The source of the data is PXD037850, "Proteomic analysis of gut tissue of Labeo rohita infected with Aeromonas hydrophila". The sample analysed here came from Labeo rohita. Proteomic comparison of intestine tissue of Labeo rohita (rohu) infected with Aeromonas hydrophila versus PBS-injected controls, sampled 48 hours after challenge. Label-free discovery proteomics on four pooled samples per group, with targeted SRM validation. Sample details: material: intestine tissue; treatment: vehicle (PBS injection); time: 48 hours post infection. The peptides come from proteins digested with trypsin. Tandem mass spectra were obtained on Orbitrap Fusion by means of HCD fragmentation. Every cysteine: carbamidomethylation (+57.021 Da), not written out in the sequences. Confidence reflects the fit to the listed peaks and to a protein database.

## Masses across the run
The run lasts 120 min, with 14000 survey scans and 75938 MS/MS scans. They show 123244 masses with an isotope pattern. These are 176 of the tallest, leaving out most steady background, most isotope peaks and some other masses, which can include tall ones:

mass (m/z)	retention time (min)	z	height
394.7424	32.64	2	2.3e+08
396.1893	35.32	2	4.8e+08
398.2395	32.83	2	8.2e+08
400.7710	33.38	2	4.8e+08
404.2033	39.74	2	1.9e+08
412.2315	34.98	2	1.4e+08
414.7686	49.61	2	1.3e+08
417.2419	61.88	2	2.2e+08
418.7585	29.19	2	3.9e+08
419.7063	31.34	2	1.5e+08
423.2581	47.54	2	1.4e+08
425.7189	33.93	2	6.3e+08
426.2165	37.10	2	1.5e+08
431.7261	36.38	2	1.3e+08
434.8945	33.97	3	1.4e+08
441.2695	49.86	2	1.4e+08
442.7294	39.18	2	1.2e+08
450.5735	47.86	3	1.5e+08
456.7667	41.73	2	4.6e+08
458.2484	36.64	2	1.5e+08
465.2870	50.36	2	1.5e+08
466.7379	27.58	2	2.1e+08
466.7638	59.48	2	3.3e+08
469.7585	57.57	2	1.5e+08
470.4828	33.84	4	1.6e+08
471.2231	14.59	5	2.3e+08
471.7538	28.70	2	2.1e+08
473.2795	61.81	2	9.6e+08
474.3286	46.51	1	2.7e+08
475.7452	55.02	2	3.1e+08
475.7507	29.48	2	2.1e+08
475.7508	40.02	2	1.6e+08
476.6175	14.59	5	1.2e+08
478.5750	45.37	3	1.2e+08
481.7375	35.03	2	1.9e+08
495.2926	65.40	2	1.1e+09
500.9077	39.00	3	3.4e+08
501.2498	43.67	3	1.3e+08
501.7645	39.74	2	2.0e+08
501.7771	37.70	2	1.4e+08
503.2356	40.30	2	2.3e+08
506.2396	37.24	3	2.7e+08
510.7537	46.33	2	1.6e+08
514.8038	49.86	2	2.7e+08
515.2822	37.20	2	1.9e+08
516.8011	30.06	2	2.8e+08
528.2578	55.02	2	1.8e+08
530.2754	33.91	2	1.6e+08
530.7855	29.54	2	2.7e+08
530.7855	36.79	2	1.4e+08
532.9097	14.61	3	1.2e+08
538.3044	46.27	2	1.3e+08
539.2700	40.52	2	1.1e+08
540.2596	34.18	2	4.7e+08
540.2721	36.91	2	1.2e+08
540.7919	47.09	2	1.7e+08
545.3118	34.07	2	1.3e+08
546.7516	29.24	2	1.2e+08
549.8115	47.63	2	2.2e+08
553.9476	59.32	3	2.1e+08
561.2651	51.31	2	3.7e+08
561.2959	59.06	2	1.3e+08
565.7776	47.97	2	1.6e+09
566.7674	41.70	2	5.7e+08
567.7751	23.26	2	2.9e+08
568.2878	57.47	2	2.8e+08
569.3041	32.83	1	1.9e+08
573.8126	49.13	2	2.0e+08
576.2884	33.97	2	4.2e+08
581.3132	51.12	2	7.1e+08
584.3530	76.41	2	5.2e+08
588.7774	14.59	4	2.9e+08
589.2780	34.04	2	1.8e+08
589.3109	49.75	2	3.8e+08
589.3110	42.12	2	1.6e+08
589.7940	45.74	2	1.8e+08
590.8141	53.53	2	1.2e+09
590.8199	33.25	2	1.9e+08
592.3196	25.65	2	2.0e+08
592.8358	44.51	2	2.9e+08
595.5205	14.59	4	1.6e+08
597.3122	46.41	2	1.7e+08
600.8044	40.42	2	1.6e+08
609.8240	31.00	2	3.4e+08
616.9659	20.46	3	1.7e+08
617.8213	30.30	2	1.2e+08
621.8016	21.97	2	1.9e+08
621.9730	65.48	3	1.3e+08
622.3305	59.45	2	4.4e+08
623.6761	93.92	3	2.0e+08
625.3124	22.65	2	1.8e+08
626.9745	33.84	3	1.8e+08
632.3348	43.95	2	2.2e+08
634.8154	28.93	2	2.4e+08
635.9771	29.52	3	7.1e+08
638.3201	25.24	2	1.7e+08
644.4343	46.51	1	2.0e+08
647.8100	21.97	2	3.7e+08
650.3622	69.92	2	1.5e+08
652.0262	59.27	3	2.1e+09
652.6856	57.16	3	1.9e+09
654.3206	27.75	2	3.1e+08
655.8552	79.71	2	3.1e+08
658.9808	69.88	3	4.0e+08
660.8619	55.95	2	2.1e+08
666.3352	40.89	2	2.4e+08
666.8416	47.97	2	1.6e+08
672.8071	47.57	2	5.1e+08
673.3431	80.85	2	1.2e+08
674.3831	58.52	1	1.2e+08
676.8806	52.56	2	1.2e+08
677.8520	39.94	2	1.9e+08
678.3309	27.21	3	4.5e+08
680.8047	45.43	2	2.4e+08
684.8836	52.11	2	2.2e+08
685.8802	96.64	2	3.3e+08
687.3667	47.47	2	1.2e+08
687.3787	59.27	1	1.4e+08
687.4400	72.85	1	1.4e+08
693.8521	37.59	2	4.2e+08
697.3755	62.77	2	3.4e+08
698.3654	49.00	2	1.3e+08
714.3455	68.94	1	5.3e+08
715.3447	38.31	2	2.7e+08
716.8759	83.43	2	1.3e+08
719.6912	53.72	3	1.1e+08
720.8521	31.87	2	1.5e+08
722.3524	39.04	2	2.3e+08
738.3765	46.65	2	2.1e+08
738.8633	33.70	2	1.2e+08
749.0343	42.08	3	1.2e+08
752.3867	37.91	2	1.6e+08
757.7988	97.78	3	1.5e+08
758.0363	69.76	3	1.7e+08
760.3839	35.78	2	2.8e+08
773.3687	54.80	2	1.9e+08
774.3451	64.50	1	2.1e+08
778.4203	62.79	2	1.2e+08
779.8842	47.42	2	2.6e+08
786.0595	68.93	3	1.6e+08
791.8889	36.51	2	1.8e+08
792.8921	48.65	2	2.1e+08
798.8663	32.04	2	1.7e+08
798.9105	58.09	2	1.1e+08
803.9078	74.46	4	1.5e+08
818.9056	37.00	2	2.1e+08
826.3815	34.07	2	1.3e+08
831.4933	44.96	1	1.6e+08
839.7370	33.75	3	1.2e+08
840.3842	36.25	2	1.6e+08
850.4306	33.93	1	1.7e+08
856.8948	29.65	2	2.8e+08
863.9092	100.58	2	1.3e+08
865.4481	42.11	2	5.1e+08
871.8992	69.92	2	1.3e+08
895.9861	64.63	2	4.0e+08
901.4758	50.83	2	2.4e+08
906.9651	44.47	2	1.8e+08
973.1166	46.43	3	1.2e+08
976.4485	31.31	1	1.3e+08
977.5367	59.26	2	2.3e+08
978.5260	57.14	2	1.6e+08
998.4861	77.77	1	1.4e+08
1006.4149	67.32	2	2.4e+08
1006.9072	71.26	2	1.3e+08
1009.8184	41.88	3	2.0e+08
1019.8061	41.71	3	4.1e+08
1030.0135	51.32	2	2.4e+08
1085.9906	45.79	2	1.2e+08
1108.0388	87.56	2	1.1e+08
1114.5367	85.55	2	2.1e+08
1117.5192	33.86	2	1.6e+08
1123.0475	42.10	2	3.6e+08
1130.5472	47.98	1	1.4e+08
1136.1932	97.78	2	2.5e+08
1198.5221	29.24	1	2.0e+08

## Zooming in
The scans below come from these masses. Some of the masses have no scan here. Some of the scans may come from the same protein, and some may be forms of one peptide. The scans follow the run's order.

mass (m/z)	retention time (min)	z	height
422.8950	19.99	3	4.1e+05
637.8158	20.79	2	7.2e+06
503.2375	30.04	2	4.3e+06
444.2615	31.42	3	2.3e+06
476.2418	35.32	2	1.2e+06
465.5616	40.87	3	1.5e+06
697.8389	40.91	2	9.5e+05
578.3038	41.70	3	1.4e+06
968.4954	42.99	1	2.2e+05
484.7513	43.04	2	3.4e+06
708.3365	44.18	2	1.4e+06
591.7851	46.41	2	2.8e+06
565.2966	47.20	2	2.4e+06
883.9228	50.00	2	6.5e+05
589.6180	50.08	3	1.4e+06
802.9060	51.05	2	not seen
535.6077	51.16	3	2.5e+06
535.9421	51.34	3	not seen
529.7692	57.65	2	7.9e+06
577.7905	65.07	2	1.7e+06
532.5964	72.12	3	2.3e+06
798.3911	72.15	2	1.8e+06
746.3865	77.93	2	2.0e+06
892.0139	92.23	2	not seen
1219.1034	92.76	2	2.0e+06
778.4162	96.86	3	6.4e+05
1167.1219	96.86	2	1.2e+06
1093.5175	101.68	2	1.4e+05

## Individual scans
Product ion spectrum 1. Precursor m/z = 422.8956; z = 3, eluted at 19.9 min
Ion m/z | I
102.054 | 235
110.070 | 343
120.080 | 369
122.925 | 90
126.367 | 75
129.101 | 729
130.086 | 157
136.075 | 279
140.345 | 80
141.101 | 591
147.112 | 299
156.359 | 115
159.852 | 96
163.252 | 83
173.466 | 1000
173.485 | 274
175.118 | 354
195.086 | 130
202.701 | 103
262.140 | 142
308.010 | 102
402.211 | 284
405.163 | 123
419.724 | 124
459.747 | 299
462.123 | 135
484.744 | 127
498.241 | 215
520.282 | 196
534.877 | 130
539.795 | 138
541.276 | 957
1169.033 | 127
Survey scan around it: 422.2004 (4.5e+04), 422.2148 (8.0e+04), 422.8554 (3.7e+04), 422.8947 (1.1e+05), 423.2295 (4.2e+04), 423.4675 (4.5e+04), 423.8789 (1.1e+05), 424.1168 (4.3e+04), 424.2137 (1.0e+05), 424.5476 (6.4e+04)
Sequence: none found

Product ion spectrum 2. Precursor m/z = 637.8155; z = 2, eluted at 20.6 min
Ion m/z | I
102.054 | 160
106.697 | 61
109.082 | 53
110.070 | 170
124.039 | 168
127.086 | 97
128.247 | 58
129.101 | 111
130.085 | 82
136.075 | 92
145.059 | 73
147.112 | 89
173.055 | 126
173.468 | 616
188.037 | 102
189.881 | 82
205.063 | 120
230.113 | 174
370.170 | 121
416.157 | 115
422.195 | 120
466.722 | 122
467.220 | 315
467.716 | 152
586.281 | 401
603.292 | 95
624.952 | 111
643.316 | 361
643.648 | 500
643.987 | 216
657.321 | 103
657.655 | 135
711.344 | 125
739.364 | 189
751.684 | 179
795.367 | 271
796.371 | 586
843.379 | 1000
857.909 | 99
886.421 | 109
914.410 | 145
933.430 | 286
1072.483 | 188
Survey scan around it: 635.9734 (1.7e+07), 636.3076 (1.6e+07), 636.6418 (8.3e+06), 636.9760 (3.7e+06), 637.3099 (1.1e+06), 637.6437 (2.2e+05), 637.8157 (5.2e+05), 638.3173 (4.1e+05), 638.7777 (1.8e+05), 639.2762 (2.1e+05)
Sequence: none found

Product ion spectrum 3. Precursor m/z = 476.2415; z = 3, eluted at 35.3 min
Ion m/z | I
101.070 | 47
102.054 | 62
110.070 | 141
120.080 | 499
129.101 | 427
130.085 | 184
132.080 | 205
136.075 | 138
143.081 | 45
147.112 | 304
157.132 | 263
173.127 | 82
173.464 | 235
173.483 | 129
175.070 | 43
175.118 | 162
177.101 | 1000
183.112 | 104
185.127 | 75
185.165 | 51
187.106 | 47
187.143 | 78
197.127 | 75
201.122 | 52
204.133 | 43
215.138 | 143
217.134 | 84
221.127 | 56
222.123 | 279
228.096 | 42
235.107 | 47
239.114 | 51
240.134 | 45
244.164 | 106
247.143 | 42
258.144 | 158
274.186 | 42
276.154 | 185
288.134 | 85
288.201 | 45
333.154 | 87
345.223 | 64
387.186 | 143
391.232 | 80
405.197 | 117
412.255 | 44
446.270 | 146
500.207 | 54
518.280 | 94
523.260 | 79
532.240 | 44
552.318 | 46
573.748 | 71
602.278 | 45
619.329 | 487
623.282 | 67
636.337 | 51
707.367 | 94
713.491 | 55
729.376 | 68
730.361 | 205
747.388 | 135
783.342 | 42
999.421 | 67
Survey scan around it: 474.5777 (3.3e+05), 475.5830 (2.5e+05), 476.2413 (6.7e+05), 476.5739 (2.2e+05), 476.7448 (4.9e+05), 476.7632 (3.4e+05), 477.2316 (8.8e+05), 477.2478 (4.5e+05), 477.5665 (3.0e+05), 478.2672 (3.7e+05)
Sequence: not identified

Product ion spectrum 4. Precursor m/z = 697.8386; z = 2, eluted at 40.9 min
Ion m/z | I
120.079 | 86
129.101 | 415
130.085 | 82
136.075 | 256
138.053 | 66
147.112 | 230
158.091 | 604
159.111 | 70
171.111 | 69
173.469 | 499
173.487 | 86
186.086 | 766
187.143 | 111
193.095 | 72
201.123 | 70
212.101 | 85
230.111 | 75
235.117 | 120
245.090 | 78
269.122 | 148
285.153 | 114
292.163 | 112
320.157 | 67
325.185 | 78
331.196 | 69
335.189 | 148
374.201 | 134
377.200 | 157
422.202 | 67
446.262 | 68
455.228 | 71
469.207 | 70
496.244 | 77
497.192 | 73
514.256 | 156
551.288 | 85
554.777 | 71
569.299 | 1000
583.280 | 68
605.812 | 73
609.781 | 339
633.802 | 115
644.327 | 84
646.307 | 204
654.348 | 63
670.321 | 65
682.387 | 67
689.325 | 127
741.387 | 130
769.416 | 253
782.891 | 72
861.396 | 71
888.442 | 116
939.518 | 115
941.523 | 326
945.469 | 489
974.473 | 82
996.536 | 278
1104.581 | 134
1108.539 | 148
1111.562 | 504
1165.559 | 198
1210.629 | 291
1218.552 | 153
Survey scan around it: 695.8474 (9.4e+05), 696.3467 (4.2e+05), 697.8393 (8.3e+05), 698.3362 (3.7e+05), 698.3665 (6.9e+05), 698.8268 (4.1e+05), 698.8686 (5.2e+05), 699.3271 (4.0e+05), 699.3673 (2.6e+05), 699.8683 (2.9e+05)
Sequence: GATGYGFNLHTEK
Confidence in the match: secure, 99%
Source protein: Na(+)/H(+) exchange regulatory cofactor NHE-RF (H4Q32_016392, A0ABQ8M616)
Peak assignments:
immonium F 120.079
y1-18 129.101
y1-17 130.085
immonium Y 136.075
y1 147.112
b3-18 212.101
b3 230.111
b4-18 269.122
y3 377.200
y4-18 496.244
y4 514.256
y9^2 554.777
y10^2 583.280
y11^2 633.802
parent-17^2 689.325
y6 741.387
y7 888.442
y8 945.469
y9 1108.539
y10 1165.559

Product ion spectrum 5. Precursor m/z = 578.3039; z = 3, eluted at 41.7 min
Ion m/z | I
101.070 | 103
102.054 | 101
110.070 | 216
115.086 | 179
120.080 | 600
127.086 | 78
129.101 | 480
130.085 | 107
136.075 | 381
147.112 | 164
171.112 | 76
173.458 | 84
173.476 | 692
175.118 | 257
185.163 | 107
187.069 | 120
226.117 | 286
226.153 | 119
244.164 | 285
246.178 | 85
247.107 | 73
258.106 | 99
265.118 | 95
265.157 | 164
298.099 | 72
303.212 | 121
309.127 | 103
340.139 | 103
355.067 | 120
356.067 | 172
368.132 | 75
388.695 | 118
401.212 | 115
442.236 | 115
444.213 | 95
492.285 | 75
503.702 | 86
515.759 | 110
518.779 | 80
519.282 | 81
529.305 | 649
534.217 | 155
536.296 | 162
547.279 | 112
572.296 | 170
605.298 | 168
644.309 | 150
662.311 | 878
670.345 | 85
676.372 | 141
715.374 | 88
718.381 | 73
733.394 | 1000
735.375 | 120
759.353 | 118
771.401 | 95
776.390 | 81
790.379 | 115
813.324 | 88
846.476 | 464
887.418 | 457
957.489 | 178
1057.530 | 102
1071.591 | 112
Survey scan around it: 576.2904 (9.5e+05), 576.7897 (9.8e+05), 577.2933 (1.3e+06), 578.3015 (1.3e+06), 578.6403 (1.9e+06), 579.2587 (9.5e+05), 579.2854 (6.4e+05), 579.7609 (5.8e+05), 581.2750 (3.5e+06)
Sequence: KPSAYDPQLGFPERK
Confidence in the match: secure, 99%
Source protein: NADH dehydrogenase [ubiquinone] 1 beta subcomplex subunit 7 (ROHU_026173, A0A498MI42)
Peak assignments:
immonium Q 101.070
immonium E 102.054
immonium F 120.080
y1-18 129.101
y1-17 130.085
immonium Y 136.075
y1 147.112
int. LG 171.112
int. PQ 226.117
b2 226.153
y4^2 265.157
y2 303.212
b8^2 444.213
y4 529.305
int. PSAYD 534.217
y9^2 536.296
b5 547.279
parent-18^3 572.296
b6 662.311
y5 676.372
y6-18 715.374
y6 733.394
b7 759.353
y7 846.476
b8 887.418
b10 1057.530
y9 1071.591

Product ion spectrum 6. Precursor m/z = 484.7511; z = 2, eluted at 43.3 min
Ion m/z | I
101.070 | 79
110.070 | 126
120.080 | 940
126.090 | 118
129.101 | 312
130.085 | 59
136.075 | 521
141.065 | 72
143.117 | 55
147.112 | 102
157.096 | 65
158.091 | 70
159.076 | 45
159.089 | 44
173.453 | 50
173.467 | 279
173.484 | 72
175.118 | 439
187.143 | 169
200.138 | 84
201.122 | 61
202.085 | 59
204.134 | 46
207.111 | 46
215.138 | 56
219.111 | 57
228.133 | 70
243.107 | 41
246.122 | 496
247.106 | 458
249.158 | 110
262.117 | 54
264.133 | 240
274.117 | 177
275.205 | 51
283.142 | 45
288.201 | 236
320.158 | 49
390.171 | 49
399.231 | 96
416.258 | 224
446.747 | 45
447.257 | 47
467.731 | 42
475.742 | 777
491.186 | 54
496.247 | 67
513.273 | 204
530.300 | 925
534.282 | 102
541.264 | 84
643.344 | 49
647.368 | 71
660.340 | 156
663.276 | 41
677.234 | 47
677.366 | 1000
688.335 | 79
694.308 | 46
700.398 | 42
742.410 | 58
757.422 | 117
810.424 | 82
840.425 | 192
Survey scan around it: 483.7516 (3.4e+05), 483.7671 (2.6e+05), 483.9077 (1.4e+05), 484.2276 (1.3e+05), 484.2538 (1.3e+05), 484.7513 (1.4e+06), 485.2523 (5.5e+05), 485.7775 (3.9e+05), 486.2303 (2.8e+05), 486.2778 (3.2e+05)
Sequence: QYFNQLR
Confidence in the match: secure, 99%
Source protein: superoxide dismutase (ROHU_008806, A0A498MCJ2)
Peak assignments:
a1 101.070
immonium F 120.080
immonium Y 136.075
y1-17 158.091
y1 175.118
int. NQ 243.107
int. FN 262.117
a2 264.133
b2-18 274.117
y2 288.201
int. FNQ 390.171
y3-17 399.231
y3 416.258
parent-18^2 475.742
y4-17 513.273
y4 530.300
y5-17 660.340
b5-18 663.276
y5 677.366
y6 840.425

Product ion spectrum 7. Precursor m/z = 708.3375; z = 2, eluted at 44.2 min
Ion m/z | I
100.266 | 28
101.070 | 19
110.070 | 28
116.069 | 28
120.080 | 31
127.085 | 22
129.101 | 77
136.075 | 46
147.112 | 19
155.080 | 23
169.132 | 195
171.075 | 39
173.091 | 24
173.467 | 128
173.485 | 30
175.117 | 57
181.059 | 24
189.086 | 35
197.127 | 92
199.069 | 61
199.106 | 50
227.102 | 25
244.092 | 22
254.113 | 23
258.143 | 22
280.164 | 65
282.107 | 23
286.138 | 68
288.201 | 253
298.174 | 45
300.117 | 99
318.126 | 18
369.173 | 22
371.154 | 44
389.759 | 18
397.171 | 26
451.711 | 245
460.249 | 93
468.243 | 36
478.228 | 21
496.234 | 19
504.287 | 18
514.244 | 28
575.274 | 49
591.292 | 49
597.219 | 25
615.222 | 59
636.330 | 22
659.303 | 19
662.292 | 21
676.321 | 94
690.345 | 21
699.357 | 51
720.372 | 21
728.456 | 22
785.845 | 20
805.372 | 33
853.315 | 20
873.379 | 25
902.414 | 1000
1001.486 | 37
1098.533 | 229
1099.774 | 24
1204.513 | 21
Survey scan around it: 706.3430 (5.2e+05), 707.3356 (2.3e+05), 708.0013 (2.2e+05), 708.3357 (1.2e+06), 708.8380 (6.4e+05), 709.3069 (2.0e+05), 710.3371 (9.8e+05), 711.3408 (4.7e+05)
Sequence: ESTPVPETN[Deamidated]GDIR
Confidence in the match: secure, 99%
Source protein: Na(+)/H(+) exchange regulatory cofactor NHE-RF (H4Q32_016392, A0ABQ8M616)
Peak assignments:
int. PV-28 169.132
y1 175.117
a2 189.086
int. PV 197.127
b2-18 199.069
int. TP 199.106
int. PE 227.102
int. TPV-18 280.164
int. STP 286.138
y2 288.201
int. TPV 298.174
b3-18 300.117
b3 318.126
b4-18 397.171
y8^2 451.711
y4 460.249
b5-18 496.234
b5 514.244
y5 575.274
y11-18^2 591.292
int. PETN[Deamidated]GD 615.222
y6 676.321
y8 902.414
y9 1001.486
y10 1098.533

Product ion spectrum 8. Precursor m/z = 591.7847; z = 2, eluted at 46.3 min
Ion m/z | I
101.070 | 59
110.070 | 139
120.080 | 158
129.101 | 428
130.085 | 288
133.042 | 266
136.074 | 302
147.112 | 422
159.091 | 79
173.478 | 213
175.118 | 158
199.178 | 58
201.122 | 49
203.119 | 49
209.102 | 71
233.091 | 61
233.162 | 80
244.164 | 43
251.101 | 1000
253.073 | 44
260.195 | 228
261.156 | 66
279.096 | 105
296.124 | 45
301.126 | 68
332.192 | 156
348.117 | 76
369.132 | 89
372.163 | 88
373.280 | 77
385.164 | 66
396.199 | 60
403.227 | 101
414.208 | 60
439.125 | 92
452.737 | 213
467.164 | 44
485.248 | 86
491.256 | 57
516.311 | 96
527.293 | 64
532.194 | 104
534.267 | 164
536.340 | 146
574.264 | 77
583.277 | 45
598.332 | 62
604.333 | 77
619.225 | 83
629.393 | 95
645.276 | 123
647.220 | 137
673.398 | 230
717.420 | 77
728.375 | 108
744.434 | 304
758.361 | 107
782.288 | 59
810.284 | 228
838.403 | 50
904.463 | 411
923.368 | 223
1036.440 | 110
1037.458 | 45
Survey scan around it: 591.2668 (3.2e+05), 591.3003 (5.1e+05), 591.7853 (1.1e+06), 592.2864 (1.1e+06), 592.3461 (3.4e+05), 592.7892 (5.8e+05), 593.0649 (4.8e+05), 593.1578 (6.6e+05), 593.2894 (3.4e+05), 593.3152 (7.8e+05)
Sequence: DYCAHYLLK
Confidence in the match: secure, 99%
Source protein: NADH dehydrogenase [ubiquinone] 1 beta subcomplex subunit 7 (ROHU_026173, A0A498MI42)
Peak assignments:
immonium H 110.070
y1-18 129.101
y1-17 130.085
immonium C(cam) 133.042
immonium Y 136.074
y1 147.112
int. AH 209.102
a2 251.101
y2 260.195
b2 279.096
int. HY 301.126
int. CAH 369.132
int. AHY 372.163
y3 373.280
int. HYL 414.208
b3 439.125
y7^2 452.737
int. AHYL 485.248
int. HYLL 527.293
int. YCAH 532.194
y8^2 534.267
y4 536.340
a5 619.225
b5 647.220
y5 673.398
y6 744.434
a6 782.288
b6 810.284
y7 904.463
b7 923.368
b8 1036.440

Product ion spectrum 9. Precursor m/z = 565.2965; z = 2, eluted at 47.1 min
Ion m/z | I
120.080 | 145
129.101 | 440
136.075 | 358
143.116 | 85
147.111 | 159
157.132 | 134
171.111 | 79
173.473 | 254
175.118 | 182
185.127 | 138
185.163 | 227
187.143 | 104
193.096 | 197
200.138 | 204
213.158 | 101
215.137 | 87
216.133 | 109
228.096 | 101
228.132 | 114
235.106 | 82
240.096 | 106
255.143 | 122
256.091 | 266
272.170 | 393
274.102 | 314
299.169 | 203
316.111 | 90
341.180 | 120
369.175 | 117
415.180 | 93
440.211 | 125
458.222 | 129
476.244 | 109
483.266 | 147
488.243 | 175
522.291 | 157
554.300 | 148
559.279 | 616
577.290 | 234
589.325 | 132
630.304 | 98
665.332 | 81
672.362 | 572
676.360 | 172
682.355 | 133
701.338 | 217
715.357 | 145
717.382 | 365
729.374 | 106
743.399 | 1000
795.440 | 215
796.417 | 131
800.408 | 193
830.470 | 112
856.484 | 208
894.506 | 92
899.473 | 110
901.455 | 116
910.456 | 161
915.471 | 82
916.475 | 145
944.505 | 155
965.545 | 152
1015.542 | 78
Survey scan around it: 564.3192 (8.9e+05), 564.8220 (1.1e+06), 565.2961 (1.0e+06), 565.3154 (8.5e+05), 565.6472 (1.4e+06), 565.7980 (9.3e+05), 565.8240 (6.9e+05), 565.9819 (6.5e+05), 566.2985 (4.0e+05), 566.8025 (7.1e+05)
Sequence: DGTIAIASEPR
Confidence in the match: secure, 99%
Source protein: Succinyl-CoA:3-ketoacid-coenzyme A transferase (ROHU_026230, A0A498MG85)
Peak assignments:
y1 175.118
y2-17 255.143
b3-18 256.091
y2 272.170
b3 274.102
b4-18 369.175
b5-18 440.211
b5 458.222
y4 488.243
y5 559.279
y6 672.362
b8 729.374
y7 743.399
y8 856.484
Apparently also in the isolation window: SKVDEAVAVLQAHQAK/3 at m/z 565.32, with y1 147.111, b2 216.133, y4 483.266, y5 554.300, b6 630.304, y6 682.355, y7 795.440, b8 800.408, y8 894.506, b9 899.473, y9 965.545

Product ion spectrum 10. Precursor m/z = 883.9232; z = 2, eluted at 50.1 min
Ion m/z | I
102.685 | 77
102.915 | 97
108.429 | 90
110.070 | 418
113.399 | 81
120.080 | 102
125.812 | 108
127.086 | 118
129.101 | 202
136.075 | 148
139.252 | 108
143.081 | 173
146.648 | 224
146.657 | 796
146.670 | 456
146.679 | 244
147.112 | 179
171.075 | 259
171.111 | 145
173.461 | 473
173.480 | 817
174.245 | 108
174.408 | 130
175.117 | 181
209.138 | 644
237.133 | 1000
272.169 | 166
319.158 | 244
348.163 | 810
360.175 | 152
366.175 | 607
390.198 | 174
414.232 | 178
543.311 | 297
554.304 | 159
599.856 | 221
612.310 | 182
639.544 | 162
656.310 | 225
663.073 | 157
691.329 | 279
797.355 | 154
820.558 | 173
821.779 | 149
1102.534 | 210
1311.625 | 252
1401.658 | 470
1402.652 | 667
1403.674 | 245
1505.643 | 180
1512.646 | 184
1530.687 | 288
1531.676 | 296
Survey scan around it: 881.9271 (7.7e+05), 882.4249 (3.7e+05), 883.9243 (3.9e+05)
Sequence: HVEPDSPATAAGLMAGDK
Confidence in the match: probable, 90%
Source protein: Na(+)/H(+) exchange regulatory cofactor NHE-RF (H4Q32_016392, A0ABQ8M616)
Peak assignments:
immonium H 110.070
y1-18 129.101
y1 147.112
a2 209.138
b2 237.133
y3 319.158
b3-18 348.163
b3 366.175
y4 390.198
y15 1401.658
y15 13C 1402.652
y16 1530.687

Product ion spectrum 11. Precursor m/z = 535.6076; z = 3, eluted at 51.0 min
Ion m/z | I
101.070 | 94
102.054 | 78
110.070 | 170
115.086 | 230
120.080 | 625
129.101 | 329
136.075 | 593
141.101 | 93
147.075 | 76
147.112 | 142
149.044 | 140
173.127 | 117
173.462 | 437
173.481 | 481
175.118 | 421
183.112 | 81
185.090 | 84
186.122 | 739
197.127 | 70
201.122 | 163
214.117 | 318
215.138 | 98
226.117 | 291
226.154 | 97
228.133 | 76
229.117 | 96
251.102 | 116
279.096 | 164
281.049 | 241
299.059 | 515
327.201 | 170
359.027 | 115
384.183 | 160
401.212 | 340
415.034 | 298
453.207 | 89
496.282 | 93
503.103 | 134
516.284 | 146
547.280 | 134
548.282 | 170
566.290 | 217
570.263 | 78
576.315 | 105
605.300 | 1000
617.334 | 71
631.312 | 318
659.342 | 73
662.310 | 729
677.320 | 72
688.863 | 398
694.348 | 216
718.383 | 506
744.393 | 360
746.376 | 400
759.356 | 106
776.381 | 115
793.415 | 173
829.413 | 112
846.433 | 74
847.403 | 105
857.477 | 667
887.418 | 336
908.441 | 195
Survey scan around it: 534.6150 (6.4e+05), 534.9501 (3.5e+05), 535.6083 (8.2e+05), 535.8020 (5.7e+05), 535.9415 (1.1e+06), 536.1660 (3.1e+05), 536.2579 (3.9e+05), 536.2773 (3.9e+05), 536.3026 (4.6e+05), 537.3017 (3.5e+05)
Relative to scan 5, the neutral mass is about 128.09 Da lighter. Shared peaks include scan 5's b2, b5, b6, b7 and b8. Shifted by that mass: scan 5's y2 to 175.118 (y1 here), y4 to 401.212 (y3 here), y5 to 548.282 (y4 here), y6 to 605.300 (y5 here), y7 to 718.383 (y6 here).
Sequence: KPSAYDPQLGFPER
Confidence in the match: secure, 99%
Source protein: NADH dehydrogenase [ubiquinone] 1 beta subcomplex subunit 7 (ROHU_026173, A0A498MI42)
Peak assignments:
immonium Q 101.070
immonium E 102.054
immonium F 120.080
immonium Y 136.075
y1 175.118
b2 226.154
y3-17 384.183
y3 401.212
b5 547.280
y4 548.282
y5 605.300
b6 662.310
y6 718.383
b7 759.356
y7-17 829.413
y7 846.433
b8 887.418

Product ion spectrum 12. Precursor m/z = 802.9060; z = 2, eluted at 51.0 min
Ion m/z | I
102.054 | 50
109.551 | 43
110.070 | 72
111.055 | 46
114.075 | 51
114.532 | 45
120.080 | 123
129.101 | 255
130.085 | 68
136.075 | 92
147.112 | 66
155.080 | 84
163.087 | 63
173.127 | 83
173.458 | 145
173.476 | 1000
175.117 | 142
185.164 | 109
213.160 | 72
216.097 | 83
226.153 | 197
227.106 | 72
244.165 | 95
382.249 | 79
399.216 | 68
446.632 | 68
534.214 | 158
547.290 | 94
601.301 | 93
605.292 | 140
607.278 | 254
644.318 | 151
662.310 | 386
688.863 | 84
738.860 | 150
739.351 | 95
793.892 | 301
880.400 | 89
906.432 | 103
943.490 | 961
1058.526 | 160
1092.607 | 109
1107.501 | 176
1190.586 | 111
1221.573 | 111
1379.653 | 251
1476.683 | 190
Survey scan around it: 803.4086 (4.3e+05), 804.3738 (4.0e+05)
The same neutral mass as scan 11, in a different charge state and at about the same time. Shared peaks include scan 11's b2, b5, b6, y1 and y5.
Sequence: KPSAYDPQLGFPER
Confidence in the match: probable, 90%
Source protein: NADH dehydrogenase [ubiquinone] 1 beta subcomplex subunit 7 (ROHU_026173, A0A498MI42)
Peak assignments:
immonium E 102.054
immonium F 120.080
immonium Y 136.075
y1 175.117
b2 226.153
int. PSAYD 534.214
b5 547.290
y5 605.292
b6 662.310
y13^2 738.860
parent-18^2 793.892
y8 943.490
y9 1058.526
y10 1221.573
y12 1379.653
y13 1476.683

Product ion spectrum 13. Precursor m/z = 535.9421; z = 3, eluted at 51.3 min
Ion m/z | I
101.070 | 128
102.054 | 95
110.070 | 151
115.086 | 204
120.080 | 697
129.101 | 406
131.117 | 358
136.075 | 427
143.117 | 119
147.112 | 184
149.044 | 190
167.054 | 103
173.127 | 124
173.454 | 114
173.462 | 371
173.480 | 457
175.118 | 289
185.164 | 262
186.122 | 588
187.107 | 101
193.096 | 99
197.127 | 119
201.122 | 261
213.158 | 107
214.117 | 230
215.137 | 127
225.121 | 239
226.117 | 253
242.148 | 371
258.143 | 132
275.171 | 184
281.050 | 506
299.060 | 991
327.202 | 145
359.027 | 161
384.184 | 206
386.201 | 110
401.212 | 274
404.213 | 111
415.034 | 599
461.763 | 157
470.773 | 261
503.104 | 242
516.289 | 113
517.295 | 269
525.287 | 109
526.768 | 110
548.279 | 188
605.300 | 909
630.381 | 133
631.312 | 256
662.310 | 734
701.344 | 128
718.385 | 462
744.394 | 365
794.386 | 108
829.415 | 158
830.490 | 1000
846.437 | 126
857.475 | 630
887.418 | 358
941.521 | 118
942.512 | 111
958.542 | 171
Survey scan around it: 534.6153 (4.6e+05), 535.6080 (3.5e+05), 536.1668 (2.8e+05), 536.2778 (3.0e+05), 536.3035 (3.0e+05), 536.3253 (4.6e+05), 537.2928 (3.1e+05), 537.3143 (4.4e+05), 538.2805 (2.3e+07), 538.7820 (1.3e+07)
Sequence: KPSAYDPQLGFPER as its M+1 isotope
Confidence in the match: secure, 99%
Source protein: NADH dehydrogenase [ubiquinone] 1 beta subcomplex subunit 7 (ROHU_026173, A0A498MI42)
Peak assignments:
immonium Q 101.070
immonium E 102.054
immonium F 120.080
immonium Y 136.075
y1 175.118
y3-17 384.184
y3 401.212
y4 548.279
y5 605.300
b6 662.310
y6 718.385
y7-17 829.415
y7 846.437
b8 887.418

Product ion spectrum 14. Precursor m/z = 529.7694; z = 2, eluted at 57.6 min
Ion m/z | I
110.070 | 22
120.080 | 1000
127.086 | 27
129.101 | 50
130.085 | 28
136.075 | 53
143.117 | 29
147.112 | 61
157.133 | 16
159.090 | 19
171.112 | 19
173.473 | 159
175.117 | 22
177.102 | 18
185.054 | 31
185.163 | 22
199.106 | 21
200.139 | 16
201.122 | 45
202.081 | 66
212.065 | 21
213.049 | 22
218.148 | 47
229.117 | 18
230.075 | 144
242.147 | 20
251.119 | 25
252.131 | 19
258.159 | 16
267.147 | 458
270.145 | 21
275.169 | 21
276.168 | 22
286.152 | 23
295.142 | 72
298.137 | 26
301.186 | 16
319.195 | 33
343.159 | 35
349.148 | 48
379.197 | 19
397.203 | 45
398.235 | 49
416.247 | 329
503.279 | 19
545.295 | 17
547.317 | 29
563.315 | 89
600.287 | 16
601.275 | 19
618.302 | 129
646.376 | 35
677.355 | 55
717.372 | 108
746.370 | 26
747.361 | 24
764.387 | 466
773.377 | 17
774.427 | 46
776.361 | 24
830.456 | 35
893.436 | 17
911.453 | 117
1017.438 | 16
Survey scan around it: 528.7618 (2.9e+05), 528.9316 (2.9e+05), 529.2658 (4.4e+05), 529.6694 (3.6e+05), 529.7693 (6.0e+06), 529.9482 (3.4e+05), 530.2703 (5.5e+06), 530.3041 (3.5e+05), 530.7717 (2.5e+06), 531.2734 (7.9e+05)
Sequence: FFSNFPTAK
Confidence in the match: secure, 99%
Source protein: superoxide dismutase (ROHU_008806, A0A498MCJ2)
Peak assignments:
immonium F 120.080
y1-18 129.101
y1-17 130.085
y1 147.112
int. PT-28 171.112
int. PT 199.106
y2-18 200.139
y2-17 201.122
int. SN 202.081
y2 218.148
a2 267.147
b2 295.142
y3-18 301.186
y3 319.195
int. FSN 349.148
y4-18 398.235
y4 416.247
y5 563.315
y6 677.355
y7-18 746.370
y7-17 747.361
y7 764.387
y8-18 893.436
y8 911.453
Apparently also in the isolation window: DNLVDDLQK/2 at m/z 530.27, with b2 230.075, y2 275.169, b3 343.159, y4 503.279, y5 618.302, y6 717.372, y7 830.456

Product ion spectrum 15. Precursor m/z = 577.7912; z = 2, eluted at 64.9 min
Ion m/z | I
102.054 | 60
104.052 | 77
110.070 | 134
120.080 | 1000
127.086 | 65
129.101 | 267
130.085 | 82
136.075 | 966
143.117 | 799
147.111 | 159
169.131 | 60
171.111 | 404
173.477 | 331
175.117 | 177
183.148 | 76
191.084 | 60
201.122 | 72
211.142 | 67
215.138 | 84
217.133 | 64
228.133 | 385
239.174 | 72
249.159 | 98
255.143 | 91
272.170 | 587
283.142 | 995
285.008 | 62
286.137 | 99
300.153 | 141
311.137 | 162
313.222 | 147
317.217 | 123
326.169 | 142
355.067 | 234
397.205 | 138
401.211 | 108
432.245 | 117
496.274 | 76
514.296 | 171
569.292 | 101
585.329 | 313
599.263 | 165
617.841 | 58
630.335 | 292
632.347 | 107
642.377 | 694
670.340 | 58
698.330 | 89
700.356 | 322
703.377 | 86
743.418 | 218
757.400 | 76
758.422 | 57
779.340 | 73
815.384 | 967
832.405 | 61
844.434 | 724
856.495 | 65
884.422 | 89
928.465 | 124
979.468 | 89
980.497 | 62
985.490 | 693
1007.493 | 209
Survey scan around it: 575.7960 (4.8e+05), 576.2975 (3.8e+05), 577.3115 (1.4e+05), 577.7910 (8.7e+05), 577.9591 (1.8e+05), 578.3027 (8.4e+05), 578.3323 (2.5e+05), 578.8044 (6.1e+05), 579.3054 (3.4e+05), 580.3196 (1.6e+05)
Sequence: FYSDPLDAVK
Confidence in the match: secure, 99%
Source protein: Succinyl-CoA:3-ketoacid-coenzyme A transferase (ROHU_026230, A0A498MG85)
Peak assignments:
immonium F 120.080
y1-18 129.101
y1-17 130.085
immonium Y 136.075
y1 147.111
a2 283.142
int. DAV 286.137
b2 311.137
y3 317.217
int. DPL 326.169
int. PLDA 397.205
y4 432.245
int. PLDAV 496.274
y6 642.377
y7 757.400
y8 844.434
y9 1007.493
Apparently also in the isolation window: VAEILGVAPMR/2 at m/z 578.33, with b2 171.111, y1 175.117, b3 300.153, y6 630.335, y7 743.418, y8 856.495

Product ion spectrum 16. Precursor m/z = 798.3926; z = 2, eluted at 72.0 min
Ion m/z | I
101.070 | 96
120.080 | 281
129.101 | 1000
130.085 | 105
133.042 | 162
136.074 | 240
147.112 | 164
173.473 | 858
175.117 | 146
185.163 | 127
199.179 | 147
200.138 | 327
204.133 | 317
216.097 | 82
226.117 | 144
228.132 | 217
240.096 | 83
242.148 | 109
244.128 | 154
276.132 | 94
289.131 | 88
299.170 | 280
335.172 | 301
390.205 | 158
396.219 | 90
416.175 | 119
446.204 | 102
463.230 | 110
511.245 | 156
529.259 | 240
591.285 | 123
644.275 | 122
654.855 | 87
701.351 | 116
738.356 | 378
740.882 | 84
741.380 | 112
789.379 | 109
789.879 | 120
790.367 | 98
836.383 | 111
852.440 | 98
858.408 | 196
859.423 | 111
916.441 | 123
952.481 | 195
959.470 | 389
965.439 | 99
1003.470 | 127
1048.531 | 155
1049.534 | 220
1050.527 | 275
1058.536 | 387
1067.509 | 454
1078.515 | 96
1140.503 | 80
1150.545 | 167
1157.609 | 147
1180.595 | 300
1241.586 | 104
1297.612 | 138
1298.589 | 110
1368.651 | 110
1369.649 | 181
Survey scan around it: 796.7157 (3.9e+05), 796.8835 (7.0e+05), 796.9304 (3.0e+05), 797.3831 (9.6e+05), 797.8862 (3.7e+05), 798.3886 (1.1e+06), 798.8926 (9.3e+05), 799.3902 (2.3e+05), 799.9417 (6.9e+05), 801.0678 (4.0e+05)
Sequence: DGDKLDTIFQQMGK
Confidence in the match: secure, 99%
Source protein: superoxide dismutase (ROHU_008806, A0A498MCJ2)
Peak assignments:
immonium Q 101.070
immonium F 120.080
y1-18 129.101
y1-17 130.085
y1 147.112
y2 204.133
y3 335.172
b4 416.175
y4-17 446.204
y4 463.230
b5-18 511.245
b5 529.259
y5 591.285
y6 738.356
parent-18^2 789.379
parent-18^2 13C 789.879
b8 858.408
y8 952.481
y9 1067.509
y10 1180.595

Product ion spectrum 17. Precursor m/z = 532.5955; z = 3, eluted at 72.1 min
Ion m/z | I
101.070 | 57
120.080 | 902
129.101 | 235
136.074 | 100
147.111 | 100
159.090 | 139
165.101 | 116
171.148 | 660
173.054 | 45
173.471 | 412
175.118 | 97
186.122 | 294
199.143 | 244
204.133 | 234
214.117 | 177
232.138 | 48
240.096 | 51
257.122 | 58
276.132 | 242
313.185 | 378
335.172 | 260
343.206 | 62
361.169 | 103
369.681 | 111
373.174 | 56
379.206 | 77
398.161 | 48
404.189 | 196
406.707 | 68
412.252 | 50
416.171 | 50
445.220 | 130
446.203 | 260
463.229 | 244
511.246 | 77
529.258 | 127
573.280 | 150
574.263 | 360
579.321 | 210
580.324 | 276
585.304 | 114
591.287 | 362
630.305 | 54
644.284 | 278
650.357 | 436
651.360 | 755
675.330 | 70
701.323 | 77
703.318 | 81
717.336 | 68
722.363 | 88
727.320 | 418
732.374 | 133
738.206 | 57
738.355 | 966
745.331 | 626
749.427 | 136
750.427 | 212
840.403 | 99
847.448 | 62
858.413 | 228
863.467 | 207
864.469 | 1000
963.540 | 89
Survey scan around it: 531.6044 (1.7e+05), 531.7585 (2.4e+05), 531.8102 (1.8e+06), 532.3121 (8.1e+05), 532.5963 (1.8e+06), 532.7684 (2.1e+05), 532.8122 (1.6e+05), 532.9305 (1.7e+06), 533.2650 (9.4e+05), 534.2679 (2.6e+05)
Same neutral mass as scan 16, at another charge and at about the same time. The peaks in common include that scan's b5, b8, y1, y2, y3, y4, y5 and y6.
Sequence: DGDKLDTIFQQMGK
Confidence in the match: secure, 99%
Source protein: superoxide dismutase (ROHU_008806, A0A498MCJ2)
Peak assignments:
immonium Q 101.070
immonium F 120.080
y1-18 129.101
y1 147.111
b2 173.054
y2-18 186.122
y2 204.133
int. QQ 257.122
int. FQ 276.132
y3 335.172
y6-17^2 361.169
y6^2 369.681
b4-18 398.161
int. FQQ 404.189
b4 416.171
y4-18 445.220
y4-17 446.203
y4 463.229
b5-18 511.246
b5 529.258
y5-17 574.263
y5 591.287
b6 644.284
a7 717.336
b7-18 727.320
y6 738.355
b7 745.331
b8-18 840.403
b8 858.413
Apparently also in the isolation window: VVNVASIFGR/2 at m/z 531.31, with y1 175.118, b2 199.143, y2 232.138, b3 313.185, y3 379.206, b4 412.252, y5 579.321, y6 650.357, y7 749.427, y8 863.467

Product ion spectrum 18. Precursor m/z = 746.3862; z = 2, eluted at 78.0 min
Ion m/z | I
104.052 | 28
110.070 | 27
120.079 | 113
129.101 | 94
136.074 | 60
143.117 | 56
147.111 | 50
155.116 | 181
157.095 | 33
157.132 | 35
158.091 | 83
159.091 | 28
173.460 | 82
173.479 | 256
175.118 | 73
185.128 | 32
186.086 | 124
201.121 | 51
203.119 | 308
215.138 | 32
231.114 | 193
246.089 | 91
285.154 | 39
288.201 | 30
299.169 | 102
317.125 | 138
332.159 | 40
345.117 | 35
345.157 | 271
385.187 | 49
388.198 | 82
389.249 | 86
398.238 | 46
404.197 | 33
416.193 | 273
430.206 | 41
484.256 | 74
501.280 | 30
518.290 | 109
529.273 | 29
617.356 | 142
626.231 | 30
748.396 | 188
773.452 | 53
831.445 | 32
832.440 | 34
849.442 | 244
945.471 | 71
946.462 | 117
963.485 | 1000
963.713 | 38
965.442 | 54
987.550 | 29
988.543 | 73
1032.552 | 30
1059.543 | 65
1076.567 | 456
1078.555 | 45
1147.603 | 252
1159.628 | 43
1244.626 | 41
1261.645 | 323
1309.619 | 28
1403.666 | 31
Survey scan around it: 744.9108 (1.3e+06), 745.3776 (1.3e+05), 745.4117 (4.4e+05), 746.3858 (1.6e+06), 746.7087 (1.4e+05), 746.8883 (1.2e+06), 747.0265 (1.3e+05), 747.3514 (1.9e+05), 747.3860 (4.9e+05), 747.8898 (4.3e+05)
Sequence: VMNAINTMVETLR
Confidence in the match: secure, 99%
Source protein: superoxide dismutase (ROHU_008806, A0A498MCJ2)
Peak assignments:
immonium M 104.052
int. AI-28 157.132
y1-17 158.091
y1 175.118
int. AI 185.128
int. NA 186.086
a2 203.119
int. TL 215.138
b2 231.114
int. MN 246.089
y2 288.201
int. NAI 299.169
int. MNA 317.125
int. TMV 332.159
b3 345.157
a4 388.198
y3 389.249
b4 416.193
int. MNAI 430.206
a5 501.280
y4 518.290
b5 529.273
y5 617.356
y6 748.396
y7 849.442
y8-18 945.471
y8-17 946.462
y8 963.485
y9-17 1059.543
y9 1076.567
y10 1147.603
y11-17 1244.626
y11 1261.645

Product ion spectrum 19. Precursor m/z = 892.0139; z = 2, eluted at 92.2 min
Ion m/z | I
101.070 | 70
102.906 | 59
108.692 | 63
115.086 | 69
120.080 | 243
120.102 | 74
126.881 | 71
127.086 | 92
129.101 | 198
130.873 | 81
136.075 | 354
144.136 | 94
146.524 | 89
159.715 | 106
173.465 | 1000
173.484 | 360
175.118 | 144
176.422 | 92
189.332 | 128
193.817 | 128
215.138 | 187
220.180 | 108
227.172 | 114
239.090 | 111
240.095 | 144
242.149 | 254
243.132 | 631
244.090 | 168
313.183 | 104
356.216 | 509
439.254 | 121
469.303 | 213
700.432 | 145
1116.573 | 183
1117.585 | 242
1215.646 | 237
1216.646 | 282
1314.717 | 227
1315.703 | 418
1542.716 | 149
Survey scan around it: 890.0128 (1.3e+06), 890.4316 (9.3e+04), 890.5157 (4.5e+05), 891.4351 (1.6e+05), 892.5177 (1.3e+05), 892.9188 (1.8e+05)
Sequence: LELIVVDAETAQLLQK
Confidence in the match: probable, 90%
Source protein: Na(+)/H(+) exchange regulatory cofactor NHE-RF (H4Q32_016392, A0ABQ8M616)
Peak assignments:
immonium Q 101.070
y1-18 129.101
a2 215.138
b2 243.132
int. AQL 313.183
b3 356.216
b4 469.303
y6 700.432
y10 1116.573
y10 13C 1117.585
y11 1215.646
y11 13C 1216.646
y12 1314.717

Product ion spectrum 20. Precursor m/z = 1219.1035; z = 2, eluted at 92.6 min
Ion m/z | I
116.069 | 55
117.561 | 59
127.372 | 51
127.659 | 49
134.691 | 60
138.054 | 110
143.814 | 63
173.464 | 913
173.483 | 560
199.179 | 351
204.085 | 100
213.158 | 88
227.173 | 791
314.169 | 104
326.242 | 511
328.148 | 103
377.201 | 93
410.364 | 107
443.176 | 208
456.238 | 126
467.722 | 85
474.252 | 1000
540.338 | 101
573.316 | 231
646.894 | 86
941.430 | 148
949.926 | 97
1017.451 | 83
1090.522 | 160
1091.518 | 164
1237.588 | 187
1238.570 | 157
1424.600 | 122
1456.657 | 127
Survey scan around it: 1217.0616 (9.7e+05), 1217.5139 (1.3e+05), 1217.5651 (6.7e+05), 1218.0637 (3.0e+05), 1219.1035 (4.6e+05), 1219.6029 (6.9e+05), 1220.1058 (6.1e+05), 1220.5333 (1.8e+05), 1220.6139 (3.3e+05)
Sequence: LLVVDPETDAFFNSCGVVPTEK
Confidence in the match: probable, 90%
Source protein: Na(+)/H(+) exchange regulatory cofactor NHE-RF (H4Q32_016392, A0ABQ8M616)
Peak assignments:
a2 199.179
int. LV 213.158
b2 227.173
int. VVD 314.169
b3 326.242
int. PET 328.148
y3 377.201
int. DPET 443.176
y4-18 456.238
y4 474.252
b5 540.338
y5 573.316
y10 1090.522
y10 13C 1091.518
y11 1237.588

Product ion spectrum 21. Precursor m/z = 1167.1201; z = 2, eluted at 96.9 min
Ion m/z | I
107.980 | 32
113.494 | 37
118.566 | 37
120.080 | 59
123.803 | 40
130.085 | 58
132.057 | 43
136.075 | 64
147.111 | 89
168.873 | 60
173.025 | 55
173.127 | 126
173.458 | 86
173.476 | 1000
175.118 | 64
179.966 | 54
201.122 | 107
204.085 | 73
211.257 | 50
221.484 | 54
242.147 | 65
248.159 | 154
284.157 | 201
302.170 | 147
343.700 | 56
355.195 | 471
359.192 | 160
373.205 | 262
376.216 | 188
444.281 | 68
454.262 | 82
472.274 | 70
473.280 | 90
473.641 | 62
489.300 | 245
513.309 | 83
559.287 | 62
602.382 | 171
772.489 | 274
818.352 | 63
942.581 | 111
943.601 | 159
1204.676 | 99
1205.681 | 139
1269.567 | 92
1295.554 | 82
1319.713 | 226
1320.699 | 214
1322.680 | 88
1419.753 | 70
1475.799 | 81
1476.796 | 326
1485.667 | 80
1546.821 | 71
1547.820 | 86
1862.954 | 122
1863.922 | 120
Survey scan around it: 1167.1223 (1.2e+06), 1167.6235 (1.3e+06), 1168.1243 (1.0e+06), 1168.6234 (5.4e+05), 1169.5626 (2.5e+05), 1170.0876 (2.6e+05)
Sequence: SLTAVSNNAGVDDFGLGLLLQTK
Confidence in the match: secure, 99%
Source protein: Succinyl-CoA:3-ketoacid-coenzyme A transferase (ROHU_026230, A0A498MG85)
Peak assignments:
immonium F 120.080
y1-17 130.085
y1 147.111
a2 173.127
b2 201.122
int. LQ 242.147
y2 248.159
b3-18 284.157
b3 302.170
b4-18 355.195
y3-17 359.192
b4 373.205
y3 376.216
a5 444.281
b5-18 454.262
b5 472.274
y4 489.300
y5 602.382
y7 772.489
y9 942.581
y11 1204.676
y11 13C 1205.681
y12 1319.713
y14 1475.799
y15 1546.821
y15 13C 1547.820

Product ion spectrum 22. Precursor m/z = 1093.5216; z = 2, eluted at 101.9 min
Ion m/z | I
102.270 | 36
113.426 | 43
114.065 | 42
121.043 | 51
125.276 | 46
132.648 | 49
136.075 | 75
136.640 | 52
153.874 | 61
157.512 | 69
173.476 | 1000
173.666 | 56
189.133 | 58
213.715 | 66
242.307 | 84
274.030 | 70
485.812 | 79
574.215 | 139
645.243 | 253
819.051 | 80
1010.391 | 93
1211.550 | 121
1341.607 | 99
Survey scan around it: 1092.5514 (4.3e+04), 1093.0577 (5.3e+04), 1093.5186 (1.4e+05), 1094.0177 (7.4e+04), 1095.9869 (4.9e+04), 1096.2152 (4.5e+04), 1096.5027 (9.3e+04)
Sequence: no reliable match

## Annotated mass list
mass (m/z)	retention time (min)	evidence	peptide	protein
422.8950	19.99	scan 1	unknown	-
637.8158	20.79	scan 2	unknown	-
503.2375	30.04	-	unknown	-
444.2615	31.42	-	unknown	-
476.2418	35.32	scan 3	unknown	-
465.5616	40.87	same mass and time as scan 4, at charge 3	GATGYGFNLHTEK	Na(+)/H(+) exchange regulatory cofactor NHE-RF (A0ABQ8M616)
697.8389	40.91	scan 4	GATGYGFNLHTEK	Na(+)/H(+) exchange regulatory cofactor NHE-RF (A0ABQ8M616)
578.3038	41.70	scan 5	KPSAYDPQLGFPERK	NADH dehydrogenase [ubiquinone] 1 beta subcomplex subunit 7 (A0A498MI42)
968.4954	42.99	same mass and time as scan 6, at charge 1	QYFNQLR	superoxide dismutase (A0A498MCJ2)
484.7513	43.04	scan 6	QYFNQLR	superoxide dismutase (A0A498MCJ2)
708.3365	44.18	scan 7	ESTPVPETN[Deamidated]GDIR	Na(+)/H(+) exchange regulatory cofactor NHE-RF (A0ABQ8M616)
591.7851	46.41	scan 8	DYCAHYLLK	NADH dehydrogenase [ubiquinone] 1 beta subcomplex subunit 7 (A0A498MI42)
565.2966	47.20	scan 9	DGTIAIASEPR	Succinyl-CoA:3-ketoacid-coenzyme A transferase (A0A498MG85)
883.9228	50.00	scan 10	HVEPDSPATAAGLMAGDK	Na(+)/H(+) exchange regulatory cofactor NHE-RF (A0ABQ8M616)
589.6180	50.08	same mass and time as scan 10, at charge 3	HVEPDSPATAAGLMAGDK	Na(+)/H(+) exchange regulatory cofactor NHE-RF (A0ABQ8M616)
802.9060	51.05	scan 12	KPSAYDPQLGFPER	NADH dehydrogenase [ubiquinone] 1 beta subcomplex subunit 7 (A0A498MI42)
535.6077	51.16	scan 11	KPSAYDPQLGFPER	NADH dehydrogenase [ubiquinone] 1 beta subcomplex subunit 7 (A0A498MI42)
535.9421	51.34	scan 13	KPSAYDPQLGFPER as its M+1 isotope	NADH dehydrogenase [ubiquinone] 1 beta subcomplex subunit 7 (A0A498MI42)
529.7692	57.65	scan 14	FFSNFPTAK	superoxide dismutase (A0A498MCJ2)
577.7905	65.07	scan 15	FYSDPLDAVK	Succinyl-CoA:3-ketoacid-coenzyme A transferase (A0A498MG85)
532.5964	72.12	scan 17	DGDKLDTIFQQMGK	superoxide dismutase (A0A498MCJ2)
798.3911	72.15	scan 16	DGDKLDTIFQQMGK	superoxide dismutase (A0A498MCJ2)
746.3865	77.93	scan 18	VMNAINTMVETLR	superoxide dismutase (A0A498MCJ2)
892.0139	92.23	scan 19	LELIVVDAETAQLLQK	Na(+)/H(+) exchange regulatory cofactor NHE-RF (A0ABQ8M616)
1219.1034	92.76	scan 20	LLVVDPETDAFFNSCGVVPTEK	Na(+)/H(+) exchange regulatory cofactor NHE-RF (A0ABQ8M616)
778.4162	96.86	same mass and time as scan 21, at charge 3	SLTAVSNNAGVDDFGLGLLLQTK	Succinyl-CoA:3-ketoacid-coenzyme A transferase (A0A498MG85)
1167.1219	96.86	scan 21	SLTAVSNNAGVDDFGLGLLLQTK	Succinyl-CoA:3-ketoacid-coenzyme A transferase (A0A498MG85)
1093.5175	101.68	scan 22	unknown	-

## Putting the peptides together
- Scans 4, 7, 10, 19 and 20: 5 peptides of Na(+)/H(+) exchange regulatory cofactor NHE-RF (H4Q32_016392, A0ABQ8M616). These scans cover residues 36-53, 81-96, 131-143, 168-180 and 236-257 of its 365 residues.
- Scans 5, 8, 11, 12 and 13: 3 peptides of NADH dehydrogenase [ubiquinone] 1 beta subcomplex subunit 7 (ROHU_026173, A0A498MI42). These scans cover residues 21-35 and 57-65 of its 120 residues.
- Scans 6, 14, 16, 17 and 18: 4 peptides of superoxide dismutase (ROHU_008806, A0A498MCJ2). These scans cover residues 46-61 and 82-108 of its 177 residues.
- Scans 9, 15 and 21: 3 peptides of Succinyl-CoA:3-ketoacid-coenzyme A transferase (ROHU_026230, A0A498MG85). These scans cover residues 49-58, 91-113 and 184-194 of its 512 residues.